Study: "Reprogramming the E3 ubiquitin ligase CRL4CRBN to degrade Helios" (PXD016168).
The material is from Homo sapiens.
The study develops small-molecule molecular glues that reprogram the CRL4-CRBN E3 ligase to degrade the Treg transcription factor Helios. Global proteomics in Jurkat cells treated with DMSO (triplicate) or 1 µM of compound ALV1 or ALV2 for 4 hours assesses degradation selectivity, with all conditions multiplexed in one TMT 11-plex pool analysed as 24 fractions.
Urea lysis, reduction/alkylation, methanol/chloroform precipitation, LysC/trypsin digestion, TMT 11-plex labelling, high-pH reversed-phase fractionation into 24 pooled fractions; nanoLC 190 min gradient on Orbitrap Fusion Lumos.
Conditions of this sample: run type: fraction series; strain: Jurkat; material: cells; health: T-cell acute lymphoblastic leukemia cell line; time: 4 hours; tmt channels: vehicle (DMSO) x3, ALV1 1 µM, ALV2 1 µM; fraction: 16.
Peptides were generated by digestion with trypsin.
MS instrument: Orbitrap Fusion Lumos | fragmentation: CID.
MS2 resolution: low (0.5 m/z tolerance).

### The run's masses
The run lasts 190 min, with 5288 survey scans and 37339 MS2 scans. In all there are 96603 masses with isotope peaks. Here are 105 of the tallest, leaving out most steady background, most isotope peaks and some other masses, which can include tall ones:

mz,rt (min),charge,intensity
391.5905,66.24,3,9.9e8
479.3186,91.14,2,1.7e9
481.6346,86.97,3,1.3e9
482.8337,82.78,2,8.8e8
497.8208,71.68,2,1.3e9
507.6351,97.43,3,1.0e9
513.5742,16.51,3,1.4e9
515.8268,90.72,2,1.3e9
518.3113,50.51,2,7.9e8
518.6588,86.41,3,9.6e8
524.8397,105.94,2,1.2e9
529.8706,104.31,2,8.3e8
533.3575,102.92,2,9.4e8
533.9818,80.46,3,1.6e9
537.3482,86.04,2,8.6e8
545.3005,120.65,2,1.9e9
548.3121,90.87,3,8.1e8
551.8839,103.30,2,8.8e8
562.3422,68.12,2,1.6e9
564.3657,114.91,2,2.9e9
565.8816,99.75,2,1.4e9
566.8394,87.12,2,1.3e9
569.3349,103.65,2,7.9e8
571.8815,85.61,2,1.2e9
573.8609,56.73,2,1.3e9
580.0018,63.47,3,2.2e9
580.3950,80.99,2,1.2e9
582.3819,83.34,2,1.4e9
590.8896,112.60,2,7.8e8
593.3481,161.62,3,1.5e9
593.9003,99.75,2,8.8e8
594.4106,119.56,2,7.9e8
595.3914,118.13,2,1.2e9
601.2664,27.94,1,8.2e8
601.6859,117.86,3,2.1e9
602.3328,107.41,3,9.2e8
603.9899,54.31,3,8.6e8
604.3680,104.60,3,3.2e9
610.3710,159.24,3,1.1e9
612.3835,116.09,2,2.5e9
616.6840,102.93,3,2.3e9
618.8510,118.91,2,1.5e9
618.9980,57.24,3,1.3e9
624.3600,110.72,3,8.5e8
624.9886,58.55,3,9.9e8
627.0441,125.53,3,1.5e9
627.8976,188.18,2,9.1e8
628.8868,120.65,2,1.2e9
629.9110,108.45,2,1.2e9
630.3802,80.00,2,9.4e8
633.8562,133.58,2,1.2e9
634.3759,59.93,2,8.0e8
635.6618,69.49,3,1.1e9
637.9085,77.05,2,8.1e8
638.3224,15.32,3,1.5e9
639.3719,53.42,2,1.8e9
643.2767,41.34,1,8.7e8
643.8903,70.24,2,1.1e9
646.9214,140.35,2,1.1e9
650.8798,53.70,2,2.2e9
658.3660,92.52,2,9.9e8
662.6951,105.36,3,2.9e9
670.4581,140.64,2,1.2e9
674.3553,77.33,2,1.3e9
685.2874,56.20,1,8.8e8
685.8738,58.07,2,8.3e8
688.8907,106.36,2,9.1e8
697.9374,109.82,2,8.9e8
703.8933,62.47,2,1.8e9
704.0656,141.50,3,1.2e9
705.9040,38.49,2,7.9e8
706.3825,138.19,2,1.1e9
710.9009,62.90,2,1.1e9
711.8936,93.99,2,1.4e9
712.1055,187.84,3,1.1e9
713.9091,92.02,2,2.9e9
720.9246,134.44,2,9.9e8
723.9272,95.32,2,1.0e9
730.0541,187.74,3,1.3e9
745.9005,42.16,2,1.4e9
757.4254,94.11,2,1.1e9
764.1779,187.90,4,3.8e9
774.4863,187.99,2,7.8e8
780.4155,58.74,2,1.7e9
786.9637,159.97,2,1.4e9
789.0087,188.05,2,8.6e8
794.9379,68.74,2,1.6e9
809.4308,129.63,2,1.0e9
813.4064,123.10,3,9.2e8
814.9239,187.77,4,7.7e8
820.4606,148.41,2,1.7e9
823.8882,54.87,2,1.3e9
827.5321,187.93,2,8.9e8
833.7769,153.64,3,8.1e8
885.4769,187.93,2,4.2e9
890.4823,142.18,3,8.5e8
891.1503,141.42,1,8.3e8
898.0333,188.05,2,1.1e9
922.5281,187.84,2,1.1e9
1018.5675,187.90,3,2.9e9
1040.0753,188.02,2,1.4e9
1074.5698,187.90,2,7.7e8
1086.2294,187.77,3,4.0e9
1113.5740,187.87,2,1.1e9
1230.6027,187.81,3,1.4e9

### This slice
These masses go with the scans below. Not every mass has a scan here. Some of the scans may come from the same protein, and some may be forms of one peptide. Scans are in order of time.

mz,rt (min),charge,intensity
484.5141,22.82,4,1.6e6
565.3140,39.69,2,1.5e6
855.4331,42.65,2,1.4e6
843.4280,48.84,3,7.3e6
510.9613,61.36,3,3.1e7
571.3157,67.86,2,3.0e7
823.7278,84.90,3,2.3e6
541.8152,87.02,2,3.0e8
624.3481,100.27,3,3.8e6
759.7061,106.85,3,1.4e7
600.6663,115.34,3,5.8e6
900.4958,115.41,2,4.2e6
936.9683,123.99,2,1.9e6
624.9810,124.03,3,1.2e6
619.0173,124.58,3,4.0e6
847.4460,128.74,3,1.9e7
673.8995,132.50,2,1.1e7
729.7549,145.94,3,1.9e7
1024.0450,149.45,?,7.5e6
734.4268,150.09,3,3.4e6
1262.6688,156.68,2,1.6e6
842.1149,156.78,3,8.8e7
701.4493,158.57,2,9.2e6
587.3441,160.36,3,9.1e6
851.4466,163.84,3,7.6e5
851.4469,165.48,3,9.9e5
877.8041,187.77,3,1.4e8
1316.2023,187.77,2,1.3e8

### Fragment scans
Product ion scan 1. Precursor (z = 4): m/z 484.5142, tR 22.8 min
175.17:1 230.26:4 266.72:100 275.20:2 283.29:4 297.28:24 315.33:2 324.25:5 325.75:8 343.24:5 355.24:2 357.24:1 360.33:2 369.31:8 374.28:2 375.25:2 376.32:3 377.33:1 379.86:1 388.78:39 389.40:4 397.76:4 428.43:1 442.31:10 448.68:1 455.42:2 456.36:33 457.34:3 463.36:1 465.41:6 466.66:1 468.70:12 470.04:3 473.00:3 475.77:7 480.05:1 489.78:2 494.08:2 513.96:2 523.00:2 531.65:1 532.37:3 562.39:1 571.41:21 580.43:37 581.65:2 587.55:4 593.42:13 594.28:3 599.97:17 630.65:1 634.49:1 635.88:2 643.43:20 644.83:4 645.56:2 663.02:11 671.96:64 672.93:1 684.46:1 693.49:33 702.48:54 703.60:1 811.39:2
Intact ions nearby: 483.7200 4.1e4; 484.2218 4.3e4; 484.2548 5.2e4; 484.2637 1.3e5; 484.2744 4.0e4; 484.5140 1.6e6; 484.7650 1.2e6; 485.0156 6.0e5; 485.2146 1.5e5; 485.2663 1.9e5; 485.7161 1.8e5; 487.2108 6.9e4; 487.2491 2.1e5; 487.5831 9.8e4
Interpreted peaks:
  266.72 y2++
  671.96 y10++
  702.48 b11++
  388.78 y4++ or b6-H2O++
  580.43 b9++
  693.49 b11-H2O++
  456.36 b2
  297.28 b3++
  571.41 y7++ or b9-H2O++
  643.43 y9++
  599.97 y8++
  593.42 b3
  663.02 y10-H2O++
  369.31 b5++
  325.75 b4++
  343.24 b1
  324.25 y3++
  644.83 b10++
  397.76 b6++
  594.28 b3 13C
  532.37 y2
  457.34 b2 13C
  376.32 y1
  315.33 a1
  494.08 y11+++
Top candidate: [TMT6plex]-IIHGSGYSDEDRK[TMT6plex]
Probability: 0.65
Not ruled out: [TMT6plex]-IIHGSGYSDEDK[TMT6plex]R (prob. 0.35)
Protein: Guanine nucleotide-binding protein subunit alpha-14 (GNA14, O95837), if the peptide is right

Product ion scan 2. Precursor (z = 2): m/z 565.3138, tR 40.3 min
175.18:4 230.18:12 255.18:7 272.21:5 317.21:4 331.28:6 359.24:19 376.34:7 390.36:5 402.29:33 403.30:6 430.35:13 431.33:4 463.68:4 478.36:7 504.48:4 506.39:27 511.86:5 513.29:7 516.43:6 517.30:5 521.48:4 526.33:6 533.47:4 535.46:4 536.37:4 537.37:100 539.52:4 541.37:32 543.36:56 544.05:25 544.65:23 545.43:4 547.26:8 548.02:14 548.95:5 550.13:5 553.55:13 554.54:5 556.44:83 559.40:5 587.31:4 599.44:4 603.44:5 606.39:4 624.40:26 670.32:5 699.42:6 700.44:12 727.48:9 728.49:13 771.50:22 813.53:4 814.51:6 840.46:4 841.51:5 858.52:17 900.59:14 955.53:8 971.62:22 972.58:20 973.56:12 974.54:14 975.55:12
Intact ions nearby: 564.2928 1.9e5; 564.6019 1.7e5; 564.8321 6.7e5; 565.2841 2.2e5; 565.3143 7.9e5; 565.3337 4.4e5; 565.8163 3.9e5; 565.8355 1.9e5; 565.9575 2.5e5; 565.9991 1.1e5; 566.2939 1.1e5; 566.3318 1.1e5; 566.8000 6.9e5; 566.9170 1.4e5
Interpreted peaks:
  556.44 p-H2O++
  506.39 b2
  624.40 y6
  771.50 y7
  359.24 b1
  858.52 b6
  430.35 y4
  700.44 b4
  955.53 b7
  478.36 a2
  331.28 a1
  272.21 y2
  603.44 b3
  606.39 y6-H2O
  431.33 y4 13C
  840.46 b6-H2O
  175.18 y1
Top candidate: [TMT6plex]-EFPPGTPR
Probability: 0.99
Protein: DNA-dependent protein kinase catalytic subunit (PRKDC, P78527)

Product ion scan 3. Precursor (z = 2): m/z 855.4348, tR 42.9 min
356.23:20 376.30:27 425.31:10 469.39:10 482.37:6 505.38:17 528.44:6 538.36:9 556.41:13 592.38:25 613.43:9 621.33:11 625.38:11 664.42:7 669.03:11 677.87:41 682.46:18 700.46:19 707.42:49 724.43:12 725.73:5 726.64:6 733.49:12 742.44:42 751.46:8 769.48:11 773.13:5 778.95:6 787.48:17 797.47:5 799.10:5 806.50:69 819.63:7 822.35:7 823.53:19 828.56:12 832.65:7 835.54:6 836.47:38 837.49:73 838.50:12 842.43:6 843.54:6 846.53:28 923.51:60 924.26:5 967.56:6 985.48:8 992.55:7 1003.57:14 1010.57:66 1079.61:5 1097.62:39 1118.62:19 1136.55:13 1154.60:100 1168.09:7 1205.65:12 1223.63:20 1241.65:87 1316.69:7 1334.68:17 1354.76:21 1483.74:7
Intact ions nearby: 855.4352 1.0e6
Interpreted peaks:
  1154.60 y9
  1241.65 y10
  1010.57 y7
  923.51 y6
  707.42 y4
  742.44 y12++
  677.87 y11++
  1097.62 y8
  836.47 y5
  376.30 y1
  592.38 y3
  1354.76 y11
  356.23 b3
  1223.63 y10-H2O
  700.46 b7
  1118.62 b11
  682.46 b7-H2O
  1334.68 b13
  787.48 b8
  505.38 y2
  1003.57 b10
  1136.55 y9-H2O
  556.41 b5
  733.49 y12-H2O++
  1205.65 b12
  769.48 b8-H2O
  621.33 y10++
  669.03 y11-H2O++
  469.39 b4
  538.36 b5-H2O
  613.43 b6
  985.48 b10-H2O
  1483.74 y12
  992.55 y7-H2O
  1316.69 b13-H2O
  528.44 a5
  799.10 y13++
  1079.61 y8-H2O
Top candidate: ILELSGSSSEDSEK[TMT6plex]
Probability: 0.99
Protein: DNA-dependent protein kinase catalytic subunit (PRKDC, P78527)

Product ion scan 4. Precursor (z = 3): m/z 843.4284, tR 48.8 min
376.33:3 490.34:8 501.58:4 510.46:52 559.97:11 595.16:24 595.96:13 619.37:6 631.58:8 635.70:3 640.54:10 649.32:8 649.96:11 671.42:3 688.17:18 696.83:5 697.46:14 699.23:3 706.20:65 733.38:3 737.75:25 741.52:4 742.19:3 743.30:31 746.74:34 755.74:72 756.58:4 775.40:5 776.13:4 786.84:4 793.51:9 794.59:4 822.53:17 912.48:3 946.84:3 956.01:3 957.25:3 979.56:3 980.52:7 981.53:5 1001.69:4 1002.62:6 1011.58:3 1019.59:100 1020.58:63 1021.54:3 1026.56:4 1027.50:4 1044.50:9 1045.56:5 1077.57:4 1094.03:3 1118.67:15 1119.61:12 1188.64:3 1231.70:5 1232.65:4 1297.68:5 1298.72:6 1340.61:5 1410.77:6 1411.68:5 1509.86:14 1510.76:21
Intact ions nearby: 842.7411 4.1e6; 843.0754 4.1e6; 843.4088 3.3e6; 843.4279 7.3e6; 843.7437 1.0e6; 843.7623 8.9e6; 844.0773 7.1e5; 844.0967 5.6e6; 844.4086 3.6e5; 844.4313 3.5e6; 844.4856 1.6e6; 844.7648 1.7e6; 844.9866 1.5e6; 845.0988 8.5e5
Interpreted peaks:
  1019.59 y7
  755.74 b15++
  706.20 b14++
  1020.58 y7 13C
  510.46 y7++
  743.30 y12++
  1118.67 y8
  1509.86 b15
  1119.61 y8 13C
  559.97 y8++
  640.54 b13-H2O++
  1044.50 b10
  793.51 y5
  490.34 y2
  649.32 b13++
  619.37 y3
  1410.77 b14
  1002.62 y7-NH3
  1411.68 b14 13C
  1231.70 y9
  1297.68 b13
  775.40 y5-H2O
  1045.56 b10 13C
  1026.56 b10-H2O
  794.59 y5 13C
  1232.65 y9 13C
  376.33 y1
Top candidate: NDHLTSTTSSPGVIVPESSENK[TMT6plex]
Probability: 0.90
Protein: Geminin (GMNN, O75496)

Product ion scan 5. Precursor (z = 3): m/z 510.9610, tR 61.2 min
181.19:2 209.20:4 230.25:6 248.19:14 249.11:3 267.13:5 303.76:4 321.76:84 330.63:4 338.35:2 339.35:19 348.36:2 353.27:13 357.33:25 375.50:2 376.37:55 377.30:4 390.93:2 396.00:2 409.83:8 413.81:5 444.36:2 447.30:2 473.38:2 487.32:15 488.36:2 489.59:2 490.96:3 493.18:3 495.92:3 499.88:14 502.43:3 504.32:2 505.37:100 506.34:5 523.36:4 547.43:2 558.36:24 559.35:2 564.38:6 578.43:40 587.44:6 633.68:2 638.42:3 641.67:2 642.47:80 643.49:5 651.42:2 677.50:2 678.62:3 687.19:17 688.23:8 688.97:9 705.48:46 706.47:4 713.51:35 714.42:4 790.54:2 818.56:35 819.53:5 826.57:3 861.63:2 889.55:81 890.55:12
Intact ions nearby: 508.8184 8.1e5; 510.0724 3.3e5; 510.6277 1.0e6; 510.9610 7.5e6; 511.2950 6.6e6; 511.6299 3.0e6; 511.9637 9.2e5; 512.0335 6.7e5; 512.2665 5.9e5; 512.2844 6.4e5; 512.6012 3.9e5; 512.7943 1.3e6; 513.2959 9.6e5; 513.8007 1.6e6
Interpreted peaks: none
Top candidate: unassigned

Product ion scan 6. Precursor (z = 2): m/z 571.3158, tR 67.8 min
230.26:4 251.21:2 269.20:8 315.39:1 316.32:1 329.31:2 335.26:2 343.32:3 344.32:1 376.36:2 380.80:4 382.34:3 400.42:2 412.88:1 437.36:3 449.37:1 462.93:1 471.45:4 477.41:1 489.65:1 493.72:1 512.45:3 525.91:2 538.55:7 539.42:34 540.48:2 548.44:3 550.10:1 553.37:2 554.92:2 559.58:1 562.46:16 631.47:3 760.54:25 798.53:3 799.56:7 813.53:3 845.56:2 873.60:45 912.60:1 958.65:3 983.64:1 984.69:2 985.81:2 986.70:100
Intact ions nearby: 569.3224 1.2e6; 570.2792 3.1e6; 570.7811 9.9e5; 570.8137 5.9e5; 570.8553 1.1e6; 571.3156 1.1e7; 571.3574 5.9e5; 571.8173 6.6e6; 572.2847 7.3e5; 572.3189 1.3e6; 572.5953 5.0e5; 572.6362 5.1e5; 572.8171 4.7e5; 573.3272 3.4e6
Interpreted peaks:
  986.70 b7
  873.60 b6
  760.54 b5
  562.46 p-H2O++
  269.20 y2
  471.45 b3
  813.53 y7
  631.47 b4
  958.65 a7
  251.21 y2-H2O
  400.42 b2
  329.31 b1
Top candidate: [TMT6plex]-VAAC[Carbamidomethyl]ELLH
Probability: 0.99
Protein: DNA-dependent protein kinase catalytic subunit (PRKDC, P78527)

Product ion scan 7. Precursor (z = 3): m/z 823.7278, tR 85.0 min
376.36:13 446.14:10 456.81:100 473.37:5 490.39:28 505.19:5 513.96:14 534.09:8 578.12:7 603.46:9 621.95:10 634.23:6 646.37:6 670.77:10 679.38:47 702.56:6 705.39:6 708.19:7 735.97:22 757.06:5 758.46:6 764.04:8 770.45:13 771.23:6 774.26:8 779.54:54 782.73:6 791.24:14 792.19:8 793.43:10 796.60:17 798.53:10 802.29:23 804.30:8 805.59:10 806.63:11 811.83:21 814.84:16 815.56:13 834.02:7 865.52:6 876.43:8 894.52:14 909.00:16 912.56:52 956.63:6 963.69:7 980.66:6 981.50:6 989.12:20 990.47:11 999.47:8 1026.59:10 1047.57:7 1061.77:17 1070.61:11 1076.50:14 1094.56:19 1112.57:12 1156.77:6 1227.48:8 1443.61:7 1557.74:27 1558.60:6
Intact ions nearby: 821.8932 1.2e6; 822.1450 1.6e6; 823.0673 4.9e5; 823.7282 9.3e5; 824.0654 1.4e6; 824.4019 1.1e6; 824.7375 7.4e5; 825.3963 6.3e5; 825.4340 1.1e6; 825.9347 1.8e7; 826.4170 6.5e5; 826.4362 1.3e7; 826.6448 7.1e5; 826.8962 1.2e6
Interpreted peaks:
  456.81 y6++ or b8++
  779.54 b14++ or y12++
  912.56 y6
  679.38 y10++
  490.39 y2
  1557.74 b14
  735.97 y11++
  989.12 y16++
  1094.56 b10-H2O
  1061.77 y17-H2O++
  909.00 y15++
  814.84 y13++
  894.52 b8-H2O or y6-H2O
  513.96 y7++
  376.36 y1
  815.56 y5
  770.45 b14-H2O++ or y12-H2O++
  1112.57 b10
  990.47 b18++
  1070.61 y17++
  1026.59 y7
  621.95 y9++
  798.53 y5-NH3
  603.46 y3
  876.43 b16++
  1227.48 b11
  999.47 b9
  1047.57 b19++
  1443.61 b13
  1558.60 b14 13C
  865.52 y14++
  473.37 y2-NH3
Top candidate: SLEYC[Carbamidomethyl]STASIDSENPPDLNK[TMT6plex]
Probability: 0.99
Protein: DNA-dependent protein kinase catalytic subunit (PRKDC, P78527)

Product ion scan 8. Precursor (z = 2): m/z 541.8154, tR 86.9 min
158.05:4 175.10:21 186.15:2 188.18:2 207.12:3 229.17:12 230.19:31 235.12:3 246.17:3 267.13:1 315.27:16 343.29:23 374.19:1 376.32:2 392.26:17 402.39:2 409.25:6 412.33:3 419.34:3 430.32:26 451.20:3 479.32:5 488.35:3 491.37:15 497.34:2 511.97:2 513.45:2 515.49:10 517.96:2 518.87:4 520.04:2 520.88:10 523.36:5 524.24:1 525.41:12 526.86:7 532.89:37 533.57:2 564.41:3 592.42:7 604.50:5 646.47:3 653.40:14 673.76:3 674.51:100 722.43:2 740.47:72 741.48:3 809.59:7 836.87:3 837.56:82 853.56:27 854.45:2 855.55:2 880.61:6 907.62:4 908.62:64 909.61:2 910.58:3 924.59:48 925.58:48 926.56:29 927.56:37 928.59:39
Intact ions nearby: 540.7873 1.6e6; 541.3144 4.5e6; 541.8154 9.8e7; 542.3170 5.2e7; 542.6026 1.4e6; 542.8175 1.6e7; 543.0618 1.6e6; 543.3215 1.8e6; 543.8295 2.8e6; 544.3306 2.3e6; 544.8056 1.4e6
Interpreted peaks:
  674.51 b4
  837.56 b5
  740.47 y6
  908.62 b6
  532.89 p-H2O++
  430.32 b2
  343.29 b1
  175.10 y1
  392.26 y3-NH3
  315.27 a1
  653.40 y5
  525.41 b3-H2O
  229.17 y2-NH3
  515.49 a3
  809.59 a5
  880.61 a6
  409.25 y3
  523.36 y4-NH3
  646.47 a4
  412.33 b2-H2O
  741.48 y6 13C
  246.17 y2
  402.39 a2
  722.43 y6-H2O
  909.61 b6 13C
  524.24 y4-NH3 13C
Top candidate: [TMT6plex]-LSLMYAR
Probability: 0.98
Protein: DNA-dependent protein kinase catalytic subunit (PRKDC, P78527)

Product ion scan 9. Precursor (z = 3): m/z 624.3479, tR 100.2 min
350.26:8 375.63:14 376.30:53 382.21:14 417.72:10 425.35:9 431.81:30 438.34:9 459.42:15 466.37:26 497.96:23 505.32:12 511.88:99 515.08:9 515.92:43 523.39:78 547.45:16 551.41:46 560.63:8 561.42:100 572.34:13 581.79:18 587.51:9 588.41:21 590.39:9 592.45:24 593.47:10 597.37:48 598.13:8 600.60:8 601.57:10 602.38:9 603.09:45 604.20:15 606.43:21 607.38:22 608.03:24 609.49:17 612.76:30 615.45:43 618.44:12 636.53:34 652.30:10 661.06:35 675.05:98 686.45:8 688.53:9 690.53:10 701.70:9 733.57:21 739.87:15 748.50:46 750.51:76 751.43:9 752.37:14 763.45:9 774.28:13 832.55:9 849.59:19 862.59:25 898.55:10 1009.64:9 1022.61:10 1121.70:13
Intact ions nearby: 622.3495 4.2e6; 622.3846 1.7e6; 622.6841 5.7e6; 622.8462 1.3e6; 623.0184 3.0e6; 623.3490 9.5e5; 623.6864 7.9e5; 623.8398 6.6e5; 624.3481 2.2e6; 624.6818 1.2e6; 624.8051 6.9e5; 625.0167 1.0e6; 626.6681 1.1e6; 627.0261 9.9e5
Interpreted peaks:
  561.42 b8++
  511.88 b7++
  675.05 b10++
  523.39 y2
  750.51 y4
  376.30 y1
  748.50 b11++
  551.41 b3
  661.06 y9++
  636.53 y3
  612.76 y8++
  431.81 b6++
  862.59 b6
  849.59 y5
  609.49 b9-H2O++
  1121.70 b8
  505.32 y6++ or y2-H2O
  1022.61 b7
  425.35 y5++
  751.43 y4 13C
  832.55 y5-NH3
  1009.64 y6
  763.45 b5
  438.34 b2
Top candidate: [TMT6plex]-AHLPDVC[Carbamidomethyl]VNLM[Oxidation]K[TMT6plex]
Probability: 0.99
Protein: DNA-dependent protein kinase catalytic subunit (PRKDC, P78527)

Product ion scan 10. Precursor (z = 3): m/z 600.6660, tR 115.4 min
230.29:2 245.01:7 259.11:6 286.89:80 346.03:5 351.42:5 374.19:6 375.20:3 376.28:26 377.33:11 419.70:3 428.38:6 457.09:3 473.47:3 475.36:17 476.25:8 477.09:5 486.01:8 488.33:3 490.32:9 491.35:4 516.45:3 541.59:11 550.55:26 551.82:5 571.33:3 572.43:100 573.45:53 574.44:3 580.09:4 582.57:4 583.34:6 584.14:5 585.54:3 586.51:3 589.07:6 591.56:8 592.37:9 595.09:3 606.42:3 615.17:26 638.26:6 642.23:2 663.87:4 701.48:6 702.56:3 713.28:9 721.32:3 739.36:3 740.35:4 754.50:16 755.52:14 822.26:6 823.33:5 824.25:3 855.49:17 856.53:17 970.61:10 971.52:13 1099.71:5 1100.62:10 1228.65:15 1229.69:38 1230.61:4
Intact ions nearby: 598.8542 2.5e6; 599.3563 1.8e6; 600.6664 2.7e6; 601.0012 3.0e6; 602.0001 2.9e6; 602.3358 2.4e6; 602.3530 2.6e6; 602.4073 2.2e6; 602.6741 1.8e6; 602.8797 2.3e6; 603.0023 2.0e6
Interpreted peaks:
  572.43 y3
  286.89 y3++
  615.17 b8++
  376.28 y1
  550.55 b7++
  475.36 y2
  855.49 b5
  754.50 b4
  1228.65 b8
  541.59 b7-H2O++
  970.61 b6
  490.32 b2
  713.28 b10++
  486.01 b6++
  591.56 b3
  701.48 y4
  428.38 b5++
  1099.71 b7
  491.35 b2 13C
  702.56 y4 13C
  473.47 y6++
Top candidate: [TMT6plex]-FITYTDEEPVK[TMT6plex]
Probability: 0.99
Protein: Heterogeneous nuclear ribonucleoprotein D-like (HNRNPDL, O14979)

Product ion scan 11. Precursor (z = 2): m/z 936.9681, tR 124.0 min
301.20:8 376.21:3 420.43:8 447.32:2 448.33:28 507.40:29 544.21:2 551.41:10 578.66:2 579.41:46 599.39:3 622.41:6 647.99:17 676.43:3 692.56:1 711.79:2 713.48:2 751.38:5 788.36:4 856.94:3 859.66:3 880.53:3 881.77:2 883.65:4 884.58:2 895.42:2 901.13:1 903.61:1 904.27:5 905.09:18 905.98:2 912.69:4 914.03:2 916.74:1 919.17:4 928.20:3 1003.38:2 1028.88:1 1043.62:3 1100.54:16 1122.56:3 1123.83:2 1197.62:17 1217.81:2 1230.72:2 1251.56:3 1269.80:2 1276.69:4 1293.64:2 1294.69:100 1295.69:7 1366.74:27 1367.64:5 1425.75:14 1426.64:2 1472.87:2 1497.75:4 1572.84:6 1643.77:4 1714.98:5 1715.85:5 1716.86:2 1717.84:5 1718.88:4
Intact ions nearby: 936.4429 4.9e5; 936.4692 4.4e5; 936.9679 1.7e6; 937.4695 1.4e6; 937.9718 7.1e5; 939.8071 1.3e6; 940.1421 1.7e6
Interpreted peaks:
  1294.69 y9
  579.41 b3
  507.40 y2
  448.33 b2
  1366.74 b10
  647.99 y9++
  1197.62 y8
  1100.54 y7
  1425.75 y10
  551.41 a3
  301.20 b1
  420.43 a2
  1295.69 y9 13C
  1572.84 y11
  622.41 y3
  1367.64 b10 13C
  751.38 y4
  1276.69 y9-H2O
  1497.75 b11
  376.21 y1
  1122.56 b8
  1251.56 b9
  676.43 b4
  880.53 y5
  1043.62 y6
  599.39 y8++
  928.20 p-H2O++
  1426.64 y10 13C
Top candidate: [TMT6plex]-AFMPPGYEEDMK[TMT6plex]
Probability: 0.99
Protein: N-alpha-acetyltransferase 15, NatA auxiliary subunit (NAA15, Q9BXJ9)

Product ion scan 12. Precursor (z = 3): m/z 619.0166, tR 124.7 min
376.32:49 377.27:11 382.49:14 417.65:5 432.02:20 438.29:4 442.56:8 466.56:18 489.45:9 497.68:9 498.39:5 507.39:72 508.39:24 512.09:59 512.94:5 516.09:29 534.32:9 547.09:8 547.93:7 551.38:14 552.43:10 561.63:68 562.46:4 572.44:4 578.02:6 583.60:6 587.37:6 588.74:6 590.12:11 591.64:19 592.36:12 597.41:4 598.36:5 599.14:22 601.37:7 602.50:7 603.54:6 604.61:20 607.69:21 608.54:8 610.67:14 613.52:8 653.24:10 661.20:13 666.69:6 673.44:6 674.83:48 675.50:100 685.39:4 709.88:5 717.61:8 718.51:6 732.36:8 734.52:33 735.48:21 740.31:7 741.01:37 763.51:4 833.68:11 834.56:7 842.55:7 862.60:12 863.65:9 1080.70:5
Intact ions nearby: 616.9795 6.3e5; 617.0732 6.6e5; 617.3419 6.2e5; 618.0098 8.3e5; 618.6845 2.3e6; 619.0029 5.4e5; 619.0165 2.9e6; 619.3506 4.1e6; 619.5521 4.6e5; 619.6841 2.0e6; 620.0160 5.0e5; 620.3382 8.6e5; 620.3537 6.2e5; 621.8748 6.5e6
Against scan 9, the neutral mass is about 15.99 Da lighter. The peaks in common include that scan's b3, b5, b6, b6++, b7++, b8++, b10++ and y1. Shifted by that mass, divided by the ion's charge: scan 9's y2 to 507.39, y4 to 734.52, y5 to 833.68, y8++ to 604.61, y9++ to 653.24.
Interpreted peaks:
  507.39 y2
  561.63 b8++
  512.09 b7++
  376.32 y1
  674.83 b10++
  734.52 y4
  508.39 y2 13C
  432.02 b6++
  604.61 y8++
  551.38 b3
  382.49 b5++
  862.60 b6
  377.27 y1 13C
  833.68 y5
  653.24 y9++
  497.68 y6++
  547.09 y7++
  834.56 y5 13C
  763.51 b5
  438.29 b2
Top candidate: [TMT6plex]-AHLPDVC[Carbamidomethyl]VNLMK[TMT6plex]
Probability: 0.99
Protein: DNA-dependent protein kinase catalytic subunit (PRKDC, P78527)

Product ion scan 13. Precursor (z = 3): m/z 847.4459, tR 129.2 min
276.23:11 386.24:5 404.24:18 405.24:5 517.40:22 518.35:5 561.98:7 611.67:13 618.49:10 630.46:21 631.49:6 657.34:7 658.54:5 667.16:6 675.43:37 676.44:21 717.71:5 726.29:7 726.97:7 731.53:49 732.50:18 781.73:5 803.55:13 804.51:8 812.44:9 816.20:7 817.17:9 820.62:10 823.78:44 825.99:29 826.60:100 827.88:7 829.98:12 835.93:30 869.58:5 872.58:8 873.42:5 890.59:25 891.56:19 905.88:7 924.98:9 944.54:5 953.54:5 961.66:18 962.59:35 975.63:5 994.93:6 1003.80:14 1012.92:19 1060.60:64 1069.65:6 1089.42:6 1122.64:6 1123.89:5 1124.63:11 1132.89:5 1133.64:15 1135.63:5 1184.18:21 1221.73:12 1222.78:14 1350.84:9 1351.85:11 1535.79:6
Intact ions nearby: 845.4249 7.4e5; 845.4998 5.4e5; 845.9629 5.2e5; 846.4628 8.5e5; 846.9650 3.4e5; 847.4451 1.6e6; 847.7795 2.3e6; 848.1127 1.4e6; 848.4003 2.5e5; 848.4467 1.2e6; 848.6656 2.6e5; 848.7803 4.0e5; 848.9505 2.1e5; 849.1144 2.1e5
Interpreted peaks:
  731.53 b5
  675.43 y6
  825.99 b13++
  890.59 y8
  517.40 y4 or b3
  676.44 y6 13C
  630.46 b4
  1012.92 y18++ or b17++
  961.66 y9
  732.50 b5 13C
  404.24 y3
  1003.80 b17-H2O++ or y18-H2O++
  803.55 y7
  1221.73 b9
  276.23 y2
  618.49 y5
  817.17 b13-H2O++
  1350.84 b10
  804.51 y7 13C
  872.58 y8-H2O
  657.34 y6-H2O
  1122.64 b8
  631.49 b4 13C
  667.16 b10-H2O++
  975.63 b7
  873.42 y8-H2O 13C
  869.58 b14++
  944.54 y9-NH3
  386.24 y3-H2O
  405.24 y3 13C
Top candidate: [TMT6plex]-STVLTPM[Oxidation]FVETQASQGTLQTR
Probability: 0.99
Protein: DNA-dependent protein kinase catalytic subunit (PRKDC, P78527)

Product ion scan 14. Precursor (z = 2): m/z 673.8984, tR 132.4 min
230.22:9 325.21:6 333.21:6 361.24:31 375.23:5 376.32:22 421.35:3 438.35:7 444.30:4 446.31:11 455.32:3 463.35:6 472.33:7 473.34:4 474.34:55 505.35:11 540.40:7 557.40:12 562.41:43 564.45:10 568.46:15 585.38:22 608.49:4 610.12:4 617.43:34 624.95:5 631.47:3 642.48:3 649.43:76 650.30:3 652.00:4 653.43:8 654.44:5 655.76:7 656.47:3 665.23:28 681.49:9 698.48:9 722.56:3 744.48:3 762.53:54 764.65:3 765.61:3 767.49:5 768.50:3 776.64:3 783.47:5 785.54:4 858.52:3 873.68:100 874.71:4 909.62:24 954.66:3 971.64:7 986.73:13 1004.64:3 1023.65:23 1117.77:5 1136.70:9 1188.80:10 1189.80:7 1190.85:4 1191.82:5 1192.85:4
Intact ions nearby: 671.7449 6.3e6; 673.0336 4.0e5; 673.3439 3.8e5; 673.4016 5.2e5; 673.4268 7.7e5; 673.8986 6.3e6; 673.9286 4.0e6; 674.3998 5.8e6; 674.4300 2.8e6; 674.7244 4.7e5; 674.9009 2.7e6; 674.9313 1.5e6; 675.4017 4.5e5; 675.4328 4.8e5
Interpreted peaks:
  649.43 y4
  762.53 y5
  562.41 y3
  617.43 y9++
  665.23 p-H2O++
  909.62 y6
  1023.65 y7
  376.32 y1
  585.38 b5
  568.46 b5-NH3
  557.40 a5
  446.31 y6-H2O++
  505.35 y2
  698.48 b6
  681.49 b6-NH3
  1136.70 y8
  971.64 b9
  438.35 b4
  767.49 b7-H2O
  785.54 b7
  421.35 b4-NH3
  744.48 y5-H2O
  650.30 y4 13C
  455.32 y6++
  631.47 y4-H2O
Top candidate: LPLNFLSGEK[TMT6plex]
Probability: 0.99
Protein: N-alpha-acetyltransferase 15, NatA auxiliary subunit (NAA15, Q9BXJ9)

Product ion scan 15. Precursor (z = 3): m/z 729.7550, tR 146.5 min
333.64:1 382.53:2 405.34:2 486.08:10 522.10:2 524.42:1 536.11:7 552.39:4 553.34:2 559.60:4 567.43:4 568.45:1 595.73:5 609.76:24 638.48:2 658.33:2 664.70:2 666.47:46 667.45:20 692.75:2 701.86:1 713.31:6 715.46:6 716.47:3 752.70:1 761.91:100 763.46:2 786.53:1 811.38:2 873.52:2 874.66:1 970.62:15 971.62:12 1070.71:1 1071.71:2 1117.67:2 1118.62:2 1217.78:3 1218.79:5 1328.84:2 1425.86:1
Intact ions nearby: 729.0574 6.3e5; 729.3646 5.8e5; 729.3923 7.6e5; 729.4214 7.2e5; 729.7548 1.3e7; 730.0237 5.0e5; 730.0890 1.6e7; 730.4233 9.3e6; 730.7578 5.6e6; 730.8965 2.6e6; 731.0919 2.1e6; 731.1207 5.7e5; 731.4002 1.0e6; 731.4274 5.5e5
Interpreted peaks:
  761.91 y15++
  666.47 b4
  609.76 b9++ or y18-H2O+++
  667.45 b4 13C
  970.62 y10
  486.08 y10++
  536.11 b8++
  715.46 y7
  567.43 b3
  559.60 y11++
  716.47 y7 13C
  1217.78 b9
  664.70 y13++
  1117.67 y11
  873.52 y9
  1070.71 b8
  874.66 y9 13C
  568.45 b3 13C
  786.53 y8
Top candidate: [TMT6plex]-LSHVPPPLFPSAPATLASR
Probability: 0.99
Protein: Heterogeneous nuclear ribonucleoprotein D-like (HNRNPDL, O14979)

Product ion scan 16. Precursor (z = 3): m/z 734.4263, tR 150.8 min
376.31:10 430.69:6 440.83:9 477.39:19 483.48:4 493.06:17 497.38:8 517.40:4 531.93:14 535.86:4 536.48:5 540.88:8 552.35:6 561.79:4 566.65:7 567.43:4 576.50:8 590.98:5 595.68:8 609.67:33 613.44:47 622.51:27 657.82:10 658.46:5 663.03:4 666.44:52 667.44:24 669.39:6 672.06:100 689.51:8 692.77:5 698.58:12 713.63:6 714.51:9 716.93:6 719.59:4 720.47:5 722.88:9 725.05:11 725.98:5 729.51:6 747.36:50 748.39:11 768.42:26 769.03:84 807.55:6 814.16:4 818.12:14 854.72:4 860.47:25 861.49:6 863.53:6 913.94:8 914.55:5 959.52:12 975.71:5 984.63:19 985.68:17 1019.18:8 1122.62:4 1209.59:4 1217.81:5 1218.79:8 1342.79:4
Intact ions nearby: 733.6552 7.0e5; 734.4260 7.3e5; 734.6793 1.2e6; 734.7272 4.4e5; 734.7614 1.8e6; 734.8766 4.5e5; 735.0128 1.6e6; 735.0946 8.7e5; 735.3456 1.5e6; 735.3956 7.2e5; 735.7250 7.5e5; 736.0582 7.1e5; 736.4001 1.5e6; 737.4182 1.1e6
Against scan 15, this peptide measures about 14.01 Da heavier. Shared peaks include that scan's b4, b8++ and b9. Moved by the same mass, divided by the ion's charge: that scan's y7 to 729.51, y10 to 984.63, y10++ to 493.06, y15++ to 768.42.
Interpreted peaks:
  666.44 b4
  609.67 b9++
  768.42 y15++
  860.47 b6
  667.44 b4 13C
  984.63 y10
  493.06 y10++
  818.12 y16++
  657.82 b10++
  861.49 b6 13C
  729.51 y7
  1217.81 b9
  535.86 b8++
Top candidate: [TMT6plex]-LSHVPPPLFPSAPATLASR[Methyl]
Probability: 0.80
Protein: Heterogeneous nuclear ribonucleoprotein D-like (HNRNPDL, O14979), if the peptide is right

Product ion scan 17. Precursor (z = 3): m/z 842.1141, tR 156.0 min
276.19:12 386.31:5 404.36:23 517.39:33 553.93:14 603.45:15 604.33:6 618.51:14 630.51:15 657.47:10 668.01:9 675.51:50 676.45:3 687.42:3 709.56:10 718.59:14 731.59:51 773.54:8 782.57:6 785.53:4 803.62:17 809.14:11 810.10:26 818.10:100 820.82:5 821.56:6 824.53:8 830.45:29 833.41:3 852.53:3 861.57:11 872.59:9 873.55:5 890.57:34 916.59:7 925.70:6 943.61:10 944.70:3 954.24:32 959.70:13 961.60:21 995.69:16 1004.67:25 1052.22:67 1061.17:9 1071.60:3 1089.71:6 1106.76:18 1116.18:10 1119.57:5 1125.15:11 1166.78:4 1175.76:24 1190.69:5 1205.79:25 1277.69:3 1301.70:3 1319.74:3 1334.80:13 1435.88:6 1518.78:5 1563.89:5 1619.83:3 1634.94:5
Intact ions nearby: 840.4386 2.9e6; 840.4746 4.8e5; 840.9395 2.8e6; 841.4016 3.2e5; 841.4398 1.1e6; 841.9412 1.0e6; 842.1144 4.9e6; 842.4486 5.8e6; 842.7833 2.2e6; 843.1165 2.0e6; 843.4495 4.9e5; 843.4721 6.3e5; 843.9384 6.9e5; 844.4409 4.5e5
Against scan 13, this peptide measures about 16.00 Da lighter. Recurring here: scan 13's b5, y2, y3, y5, y6, y7, y8 and y9. Moved by the same mass, divided by the ion's charge: scan 13's b7 to 959.70, b8 to 1106.76, b9 to 1205.79, b10 to 1334.80, b13++ to 818.10.
Interpreted peaks:
  818.10 b13++
  1052.22 b18-H2O++
  731.59 b5
  675.51 y6
  890.57 y8
  517.39 y4 or b3
  954.24 b16++
  1004.67 y18++ or b17++
  1205.79 b9
  1175.76 b20++
  404.36 y3
  961.60 y9
  1106.76 b8
  803.62 y7
  995.69 b17-H2O++ or y18-H2O++
  630.51 b4
  603.45 b9++
  718.59 b11++
  618.51 y5
  553.93 b8++
  1334.80 b10
  959.70 b7
  276.19 y2
  1125.15 b19++
  861.57 b14++
  809.14 b13-H2O++
  943.61 y9-H2O
  1116.18 b19-H2O++
  709.56 b11-H2O++
  657.47 y6-H2O
  872.59 y8-H2O
  1061.17 b18++
  668.01 b10++
  773.54 b12-H2O++
  916.59 b15-H2O++
  1435.88 b11
  782.57 b12++
  925.70 b15++
  1089.71 y10
  1563.89 b12
  1190.69 y11
  1634.94 b13
  386.31 y3-H2O
  1166.78 b20-H2O++
  785.53 y7-H2O
  1319.74 y12
  852.53 b14-H2O++
  944.70 y9-H2O 13C
  1301.70 y12-H2O
  676.45 y6 13C
  1071.60 y10-H2O
Top candidate: [TMT6plex]-STVLTPMFVETQASQGTLQTR
Probability: 0.99
Protein: DNA-dependent protein kinase catalytic subunit (PRKDC, P78527)

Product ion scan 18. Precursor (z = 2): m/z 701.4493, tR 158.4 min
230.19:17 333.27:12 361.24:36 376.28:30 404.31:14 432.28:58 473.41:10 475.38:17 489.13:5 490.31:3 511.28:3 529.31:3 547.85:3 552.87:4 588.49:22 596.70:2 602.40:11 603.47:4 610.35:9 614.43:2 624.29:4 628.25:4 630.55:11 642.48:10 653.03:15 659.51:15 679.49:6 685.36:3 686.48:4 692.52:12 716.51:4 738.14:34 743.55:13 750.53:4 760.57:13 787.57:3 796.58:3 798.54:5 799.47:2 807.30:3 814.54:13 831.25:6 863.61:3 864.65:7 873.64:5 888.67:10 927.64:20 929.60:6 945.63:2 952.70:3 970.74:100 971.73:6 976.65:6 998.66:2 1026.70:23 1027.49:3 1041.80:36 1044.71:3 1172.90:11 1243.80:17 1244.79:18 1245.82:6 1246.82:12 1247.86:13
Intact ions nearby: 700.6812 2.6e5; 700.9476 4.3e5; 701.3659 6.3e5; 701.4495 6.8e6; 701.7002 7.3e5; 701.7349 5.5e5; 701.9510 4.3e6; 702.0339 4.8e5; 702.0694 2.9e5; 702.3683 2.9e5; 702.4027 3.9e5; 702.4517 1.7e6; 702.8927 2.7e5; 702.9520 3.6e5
Interpreted peaks:
  970.74 y7
  432.28 b2
  1041.80 y8
  361.24 b1
  376.28 y1
  1026.70 b8
  588.49 y3
  927.64 b7
  475.38 y2
  659.51 y4
  404.31 a2
  814.54 b6
  760.57 y5
  743.55 b5 or y5-NH3
  333.27 a1
  692.52 p-H2O++
  642.48 b4
  971.73 y7 13C
  873.64 y6
  511.28 b3-H2O
  796.58 b6-H2O
  529.31 b3
  952.70 y7-H2O
  614.43 a4
  998.66 a8
Top candidate: [TMT6plex]-MAPLTALVK[TMT6plex]
Probability: 0.99
Protein: DNA-dependent protein kinase catalytic subunit (PRKDC, P78527)

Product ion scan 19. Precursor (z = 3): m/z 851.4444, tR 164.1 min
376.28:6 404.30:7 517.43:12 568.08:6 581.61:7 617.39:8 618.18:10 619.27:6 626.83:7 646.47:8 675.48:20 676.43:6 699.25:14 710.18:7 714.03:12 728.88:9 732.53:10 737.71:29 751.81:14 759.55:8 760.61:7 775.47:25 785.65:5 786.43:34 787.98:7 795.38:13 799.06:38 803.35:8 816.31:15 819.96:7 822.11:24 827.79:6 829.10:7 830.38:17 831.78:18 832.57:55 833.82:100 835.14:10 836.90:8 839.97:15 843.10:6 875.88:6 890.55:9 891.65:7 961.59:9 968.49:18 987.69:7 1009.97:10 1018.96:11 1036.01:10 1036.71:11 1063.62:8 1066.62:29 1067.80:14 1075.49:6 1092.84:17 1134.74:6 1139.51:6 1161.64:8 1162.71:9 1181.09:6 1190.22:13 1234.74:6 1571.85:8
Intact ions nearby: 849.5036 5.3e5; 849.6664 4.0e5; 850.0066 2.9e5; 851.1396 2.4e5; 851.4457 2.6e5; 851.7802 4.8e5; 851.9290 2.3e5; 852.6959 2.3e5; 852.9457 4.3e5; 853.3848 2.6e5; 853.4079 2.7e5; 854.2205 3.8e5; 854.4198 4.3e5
Interpreted peaks:
  786.43 y7-NH3
  675.48 y6
  968.49 b16++
  839.97 y15-H2O++
  517.43 y4
  1018.96 b17++
  732.53 b11++
  890.55 y8
  961.59 y9
  617.39 b9++
  803.35 y7
  759.55 b5
  404.30 y3
  710.18 y13++
  891.65 y8 13C
  987.69 b7
  676.43 y6 13C
  1134.74 b8
  875.88 b14++
  1139.51 b19++
  785.65 y7-H2O
Top candidate: [TMT6plex]-S[Formyl]TVLTPMFVETQASQGTLQTR
Probability: 0.40
Not ruled out: [TMT6plex]-ST[Formyl]VLTPMFVETQASQGTLQTR (prob. 0.25); [TMT6plex]-STVLT[Formyl]PMFVETQASQGTLQTR (prob. 0.20)
Protein: DNA-dependent protein kinase catalytic subunit (PRKDC, P78527)

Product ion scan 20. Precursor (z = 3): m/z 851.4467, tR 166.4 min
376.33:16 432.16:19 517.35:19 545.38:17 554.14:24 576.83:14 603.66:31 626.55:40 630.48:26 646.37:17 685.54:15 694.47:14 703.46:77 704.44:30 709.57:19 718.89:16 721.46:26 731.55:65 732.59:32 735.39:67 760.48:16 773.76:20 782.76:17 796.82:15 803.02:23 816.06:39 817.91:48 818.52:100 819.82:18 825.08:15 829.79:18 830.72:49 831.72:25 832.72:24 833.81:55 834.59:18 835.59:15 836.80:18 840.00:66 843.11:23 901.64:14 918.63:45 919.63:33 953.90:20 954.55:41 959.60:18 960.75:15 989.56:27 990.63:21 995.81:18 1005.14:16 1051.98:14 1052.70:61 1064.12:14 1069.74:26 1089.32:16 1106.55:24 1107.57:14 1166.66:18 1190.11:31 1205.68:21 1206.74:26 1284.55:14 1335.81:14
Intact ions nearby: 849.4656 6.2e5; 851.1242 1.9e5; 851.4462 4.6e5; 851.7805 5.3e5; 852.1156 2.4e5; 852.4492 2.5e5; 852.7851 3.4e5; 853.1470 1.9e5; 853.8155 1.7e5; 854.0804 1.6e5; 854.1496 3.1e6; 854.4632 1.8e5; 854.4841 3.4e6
Compared with scan 17, the neutral mass is about 28.00 Da heavier. Recurring here: scan 17's b4, b5, b7, b8, b9, b12++ and b13++. Moved by the same mass: scan 17's y3 to 432.16, y5 to 646.37, y6 to 703.46, y8 to 918.63, y9 to 989.56.
Interpreted peaks:
  703.46 y6
  731.55 b5
  817.91 b13++
  918.63 y8
  919.63 y8 13C
  732.59 b5 13C
  704.44 y6 13C
  989.56 y9
  630.48 b4
  1106.55 b8
  990.63 y9 13C
  1205.68 b9
  709.57 b11-H2O++
  432.16 y3
  517.35 b3
  995.81 b17-H2O++
  959.60 b7
  545.38 y4
  782.76 b12++
  646.37 y5
  1107.57 b8 13C
Top candidate: [TMT6plex]-STVLTPMFVETQASQGTLQT[Formyl]R
Probability: 0.80
Not ruled out: [TMT6plex]-STVLTPMFVETQASQGT[Formyl]LQTR (prob. 0.05)
Protein: DNA-dependent protein kinase catalytic subunit (PRKDC, P78527)

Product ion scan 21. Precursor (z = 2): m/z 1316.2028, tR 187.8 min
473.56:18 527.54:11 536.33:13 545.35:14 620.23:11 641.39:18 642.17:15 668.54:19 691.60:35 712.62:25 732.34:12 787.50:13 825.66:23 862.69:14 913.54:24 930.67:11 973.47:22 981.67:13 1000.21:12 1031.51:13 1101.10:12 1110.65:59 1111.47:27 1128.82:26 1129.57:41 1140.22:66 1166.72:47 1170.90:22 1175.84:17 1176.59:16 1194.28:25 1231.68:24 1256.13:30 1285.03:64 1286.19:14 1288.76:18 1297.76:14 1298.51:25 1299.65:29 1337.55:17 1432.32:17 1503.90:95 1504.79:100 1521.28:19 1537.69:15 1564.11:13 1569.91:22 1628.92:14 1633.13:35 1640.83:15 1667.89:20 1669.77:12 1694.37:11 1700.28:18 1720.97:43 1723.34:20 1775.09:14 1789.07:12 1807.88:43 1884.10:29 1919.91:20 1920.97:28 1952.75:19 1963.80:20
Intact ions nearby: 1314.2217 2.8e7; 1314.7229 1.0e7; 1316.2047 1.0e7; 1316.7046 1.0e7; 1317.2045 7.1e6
Interpreted peaks:
  1504.79 y11 13C
  1503.90 y11
  1110.65 b9-H2O
  1633.13 y12
  1111.47 b9-H2O 13C
  1128.82 b9
  712.62 b5
  825.66 b6
  1569.91 b13
  1175.84 y8
  862.69 y5
  981.67 b8-H2O
  527.54 b3
Top candidate: [TMT6plex]-IIANALSSEPAC[Carbamidomethyl]LAEIEEDK[TMT6plex]
Probability: 0.99
Protein: DNA-dependent protein kinase catalytic subunit (PRKDC, P78527)

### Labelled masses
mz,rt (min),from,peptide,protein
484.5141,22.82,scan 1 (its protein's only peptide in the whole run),[TMT6plex]-IIHGSGYSDEDRK[TMT6plex] (uncertain),"GNA14, if the peptide is right (rests on one peptide)"
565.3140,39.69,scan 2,[TMT6plex]-EFPPGTPR,PRKDC
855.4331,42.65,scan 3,ILELSGSSSEDSEK[TMT6plex],PRKDC
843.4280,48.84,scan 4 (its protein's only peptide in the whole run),NDHLTSTTSSPGVIVPESSENK[TMT6plex],GMNN (rests on one peptide)
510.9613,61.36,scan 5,not assigned,-
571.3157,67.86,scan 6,[TMT6plex]-VAAC[Carbamidomethyl]ELLH,PRKDC
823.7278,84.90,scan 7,SLEYC[Carbamidomethyl]STASIDSENPPDLNK[TMT6plex],PRKDC
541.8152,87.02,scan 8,[TMT6plex]-LSLMYAR,PRKDC
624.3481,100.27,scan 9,[TMT6plex]-AHLPDVC[Carbamidomethyl]VNLM[Oxidation]K[TMT6plex],PRKDC
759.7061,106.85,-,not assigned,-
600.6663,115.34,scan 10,[TMT6plex]-FITYTDEEPVK[TMT6plex],HNRNPDL
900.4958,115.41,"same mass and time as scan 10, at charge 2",[TMT6plex]-FITYTDEEPVK[TMT6plex],HNRNPDL
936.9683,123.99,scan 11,[TMT6plex]-AFMPPGYEEDMK[TMT6plex],NAA15
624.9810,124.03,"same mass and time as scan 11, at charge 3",[TMT6plex]-AFMPPGYEEDMK[TMT6plex],NAA15
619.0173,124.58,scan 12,[TMT6plex]-AHLPDVC[Carbamidomethyl]VNLMK[TMT6plex],PRKDC
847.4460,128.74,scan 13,[TMT6plex]-STVLTPM[Oxidation]FVETQASQGTLQTR,PRKDC
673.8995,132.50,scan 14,LPLNFLSGEK[TMT6plex],NAA15
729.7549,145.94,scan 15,[TMT6plex]-LSHVPPPLFPSAPATLASR,HNRNPDL
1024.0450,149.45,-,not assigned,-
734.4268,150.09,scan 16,[TMT6plex]-LSHVPPPLFPSAPATLASR[Methyl] (uncertain),"HNRNPDL, if the peptide is right"
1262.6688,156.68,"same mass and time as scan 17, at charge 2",[TMT6plex]-STVLTPMFVETQASQGTLQTR,PRKDC
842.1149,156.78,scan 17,[TMT6plex]-STVLTPMFVETQASQGTLQTR,PRKDC
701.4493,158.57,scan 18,[TMT6plex]-MAPLTALVK[TMT6plex],PRKDC
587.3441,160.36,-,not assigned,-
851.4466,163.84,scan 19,[TMT6plex]-S[Formyl]TVLTPMFVETQASQGTLQTR (site uncertain),PRKDC
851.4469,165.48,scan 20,[TMT6plex]-STVLTPMFVETQASQGTLQT[Formyl]R (site uncertain),PRKDC
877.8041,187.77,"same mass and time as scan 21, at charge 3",[TMT6plex]-IIANALSSEPAC[Carbamidomethyl]LAEIEEDK[TMT6plex],PRKDC
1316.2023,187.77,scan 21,[TMT6plex]-IIANALSSEPAC[Carbamidomethyl]LAEIEEDK[TMT6plex],PRKDC

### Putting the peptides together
- Scans 2, 3, 6, 7, 8, 9, 12, 13, 17, 18, 19, 20 and 21: 9 peptides of DNA-dependent protein kinase catalytic subunit (PRKDC, P78527). These scans cover residues 928-935, 1393-1404, 1728-1735, 2094-2102, 2599-2619, 2739-2745, 3010-3029, 3336-3355 and 3359-3372 of its 4128 residues.
- Scans 10 and 15: 2 peptides of Heterogeneous nuclear ribonucleoprotein D-like (HNRNPDL, O14979). These scans cover residues 7-25 and 278-288 of its 420 residues. Scan 16 may belong here too.
- Scans 11 and 14: 2 peptides of N-alpha-acetyltransferase 15, NatA auxiliary subunit (NAA15, Q9BXJ9). These scans cover residues 296-305 and 837-848 of its 866 residues.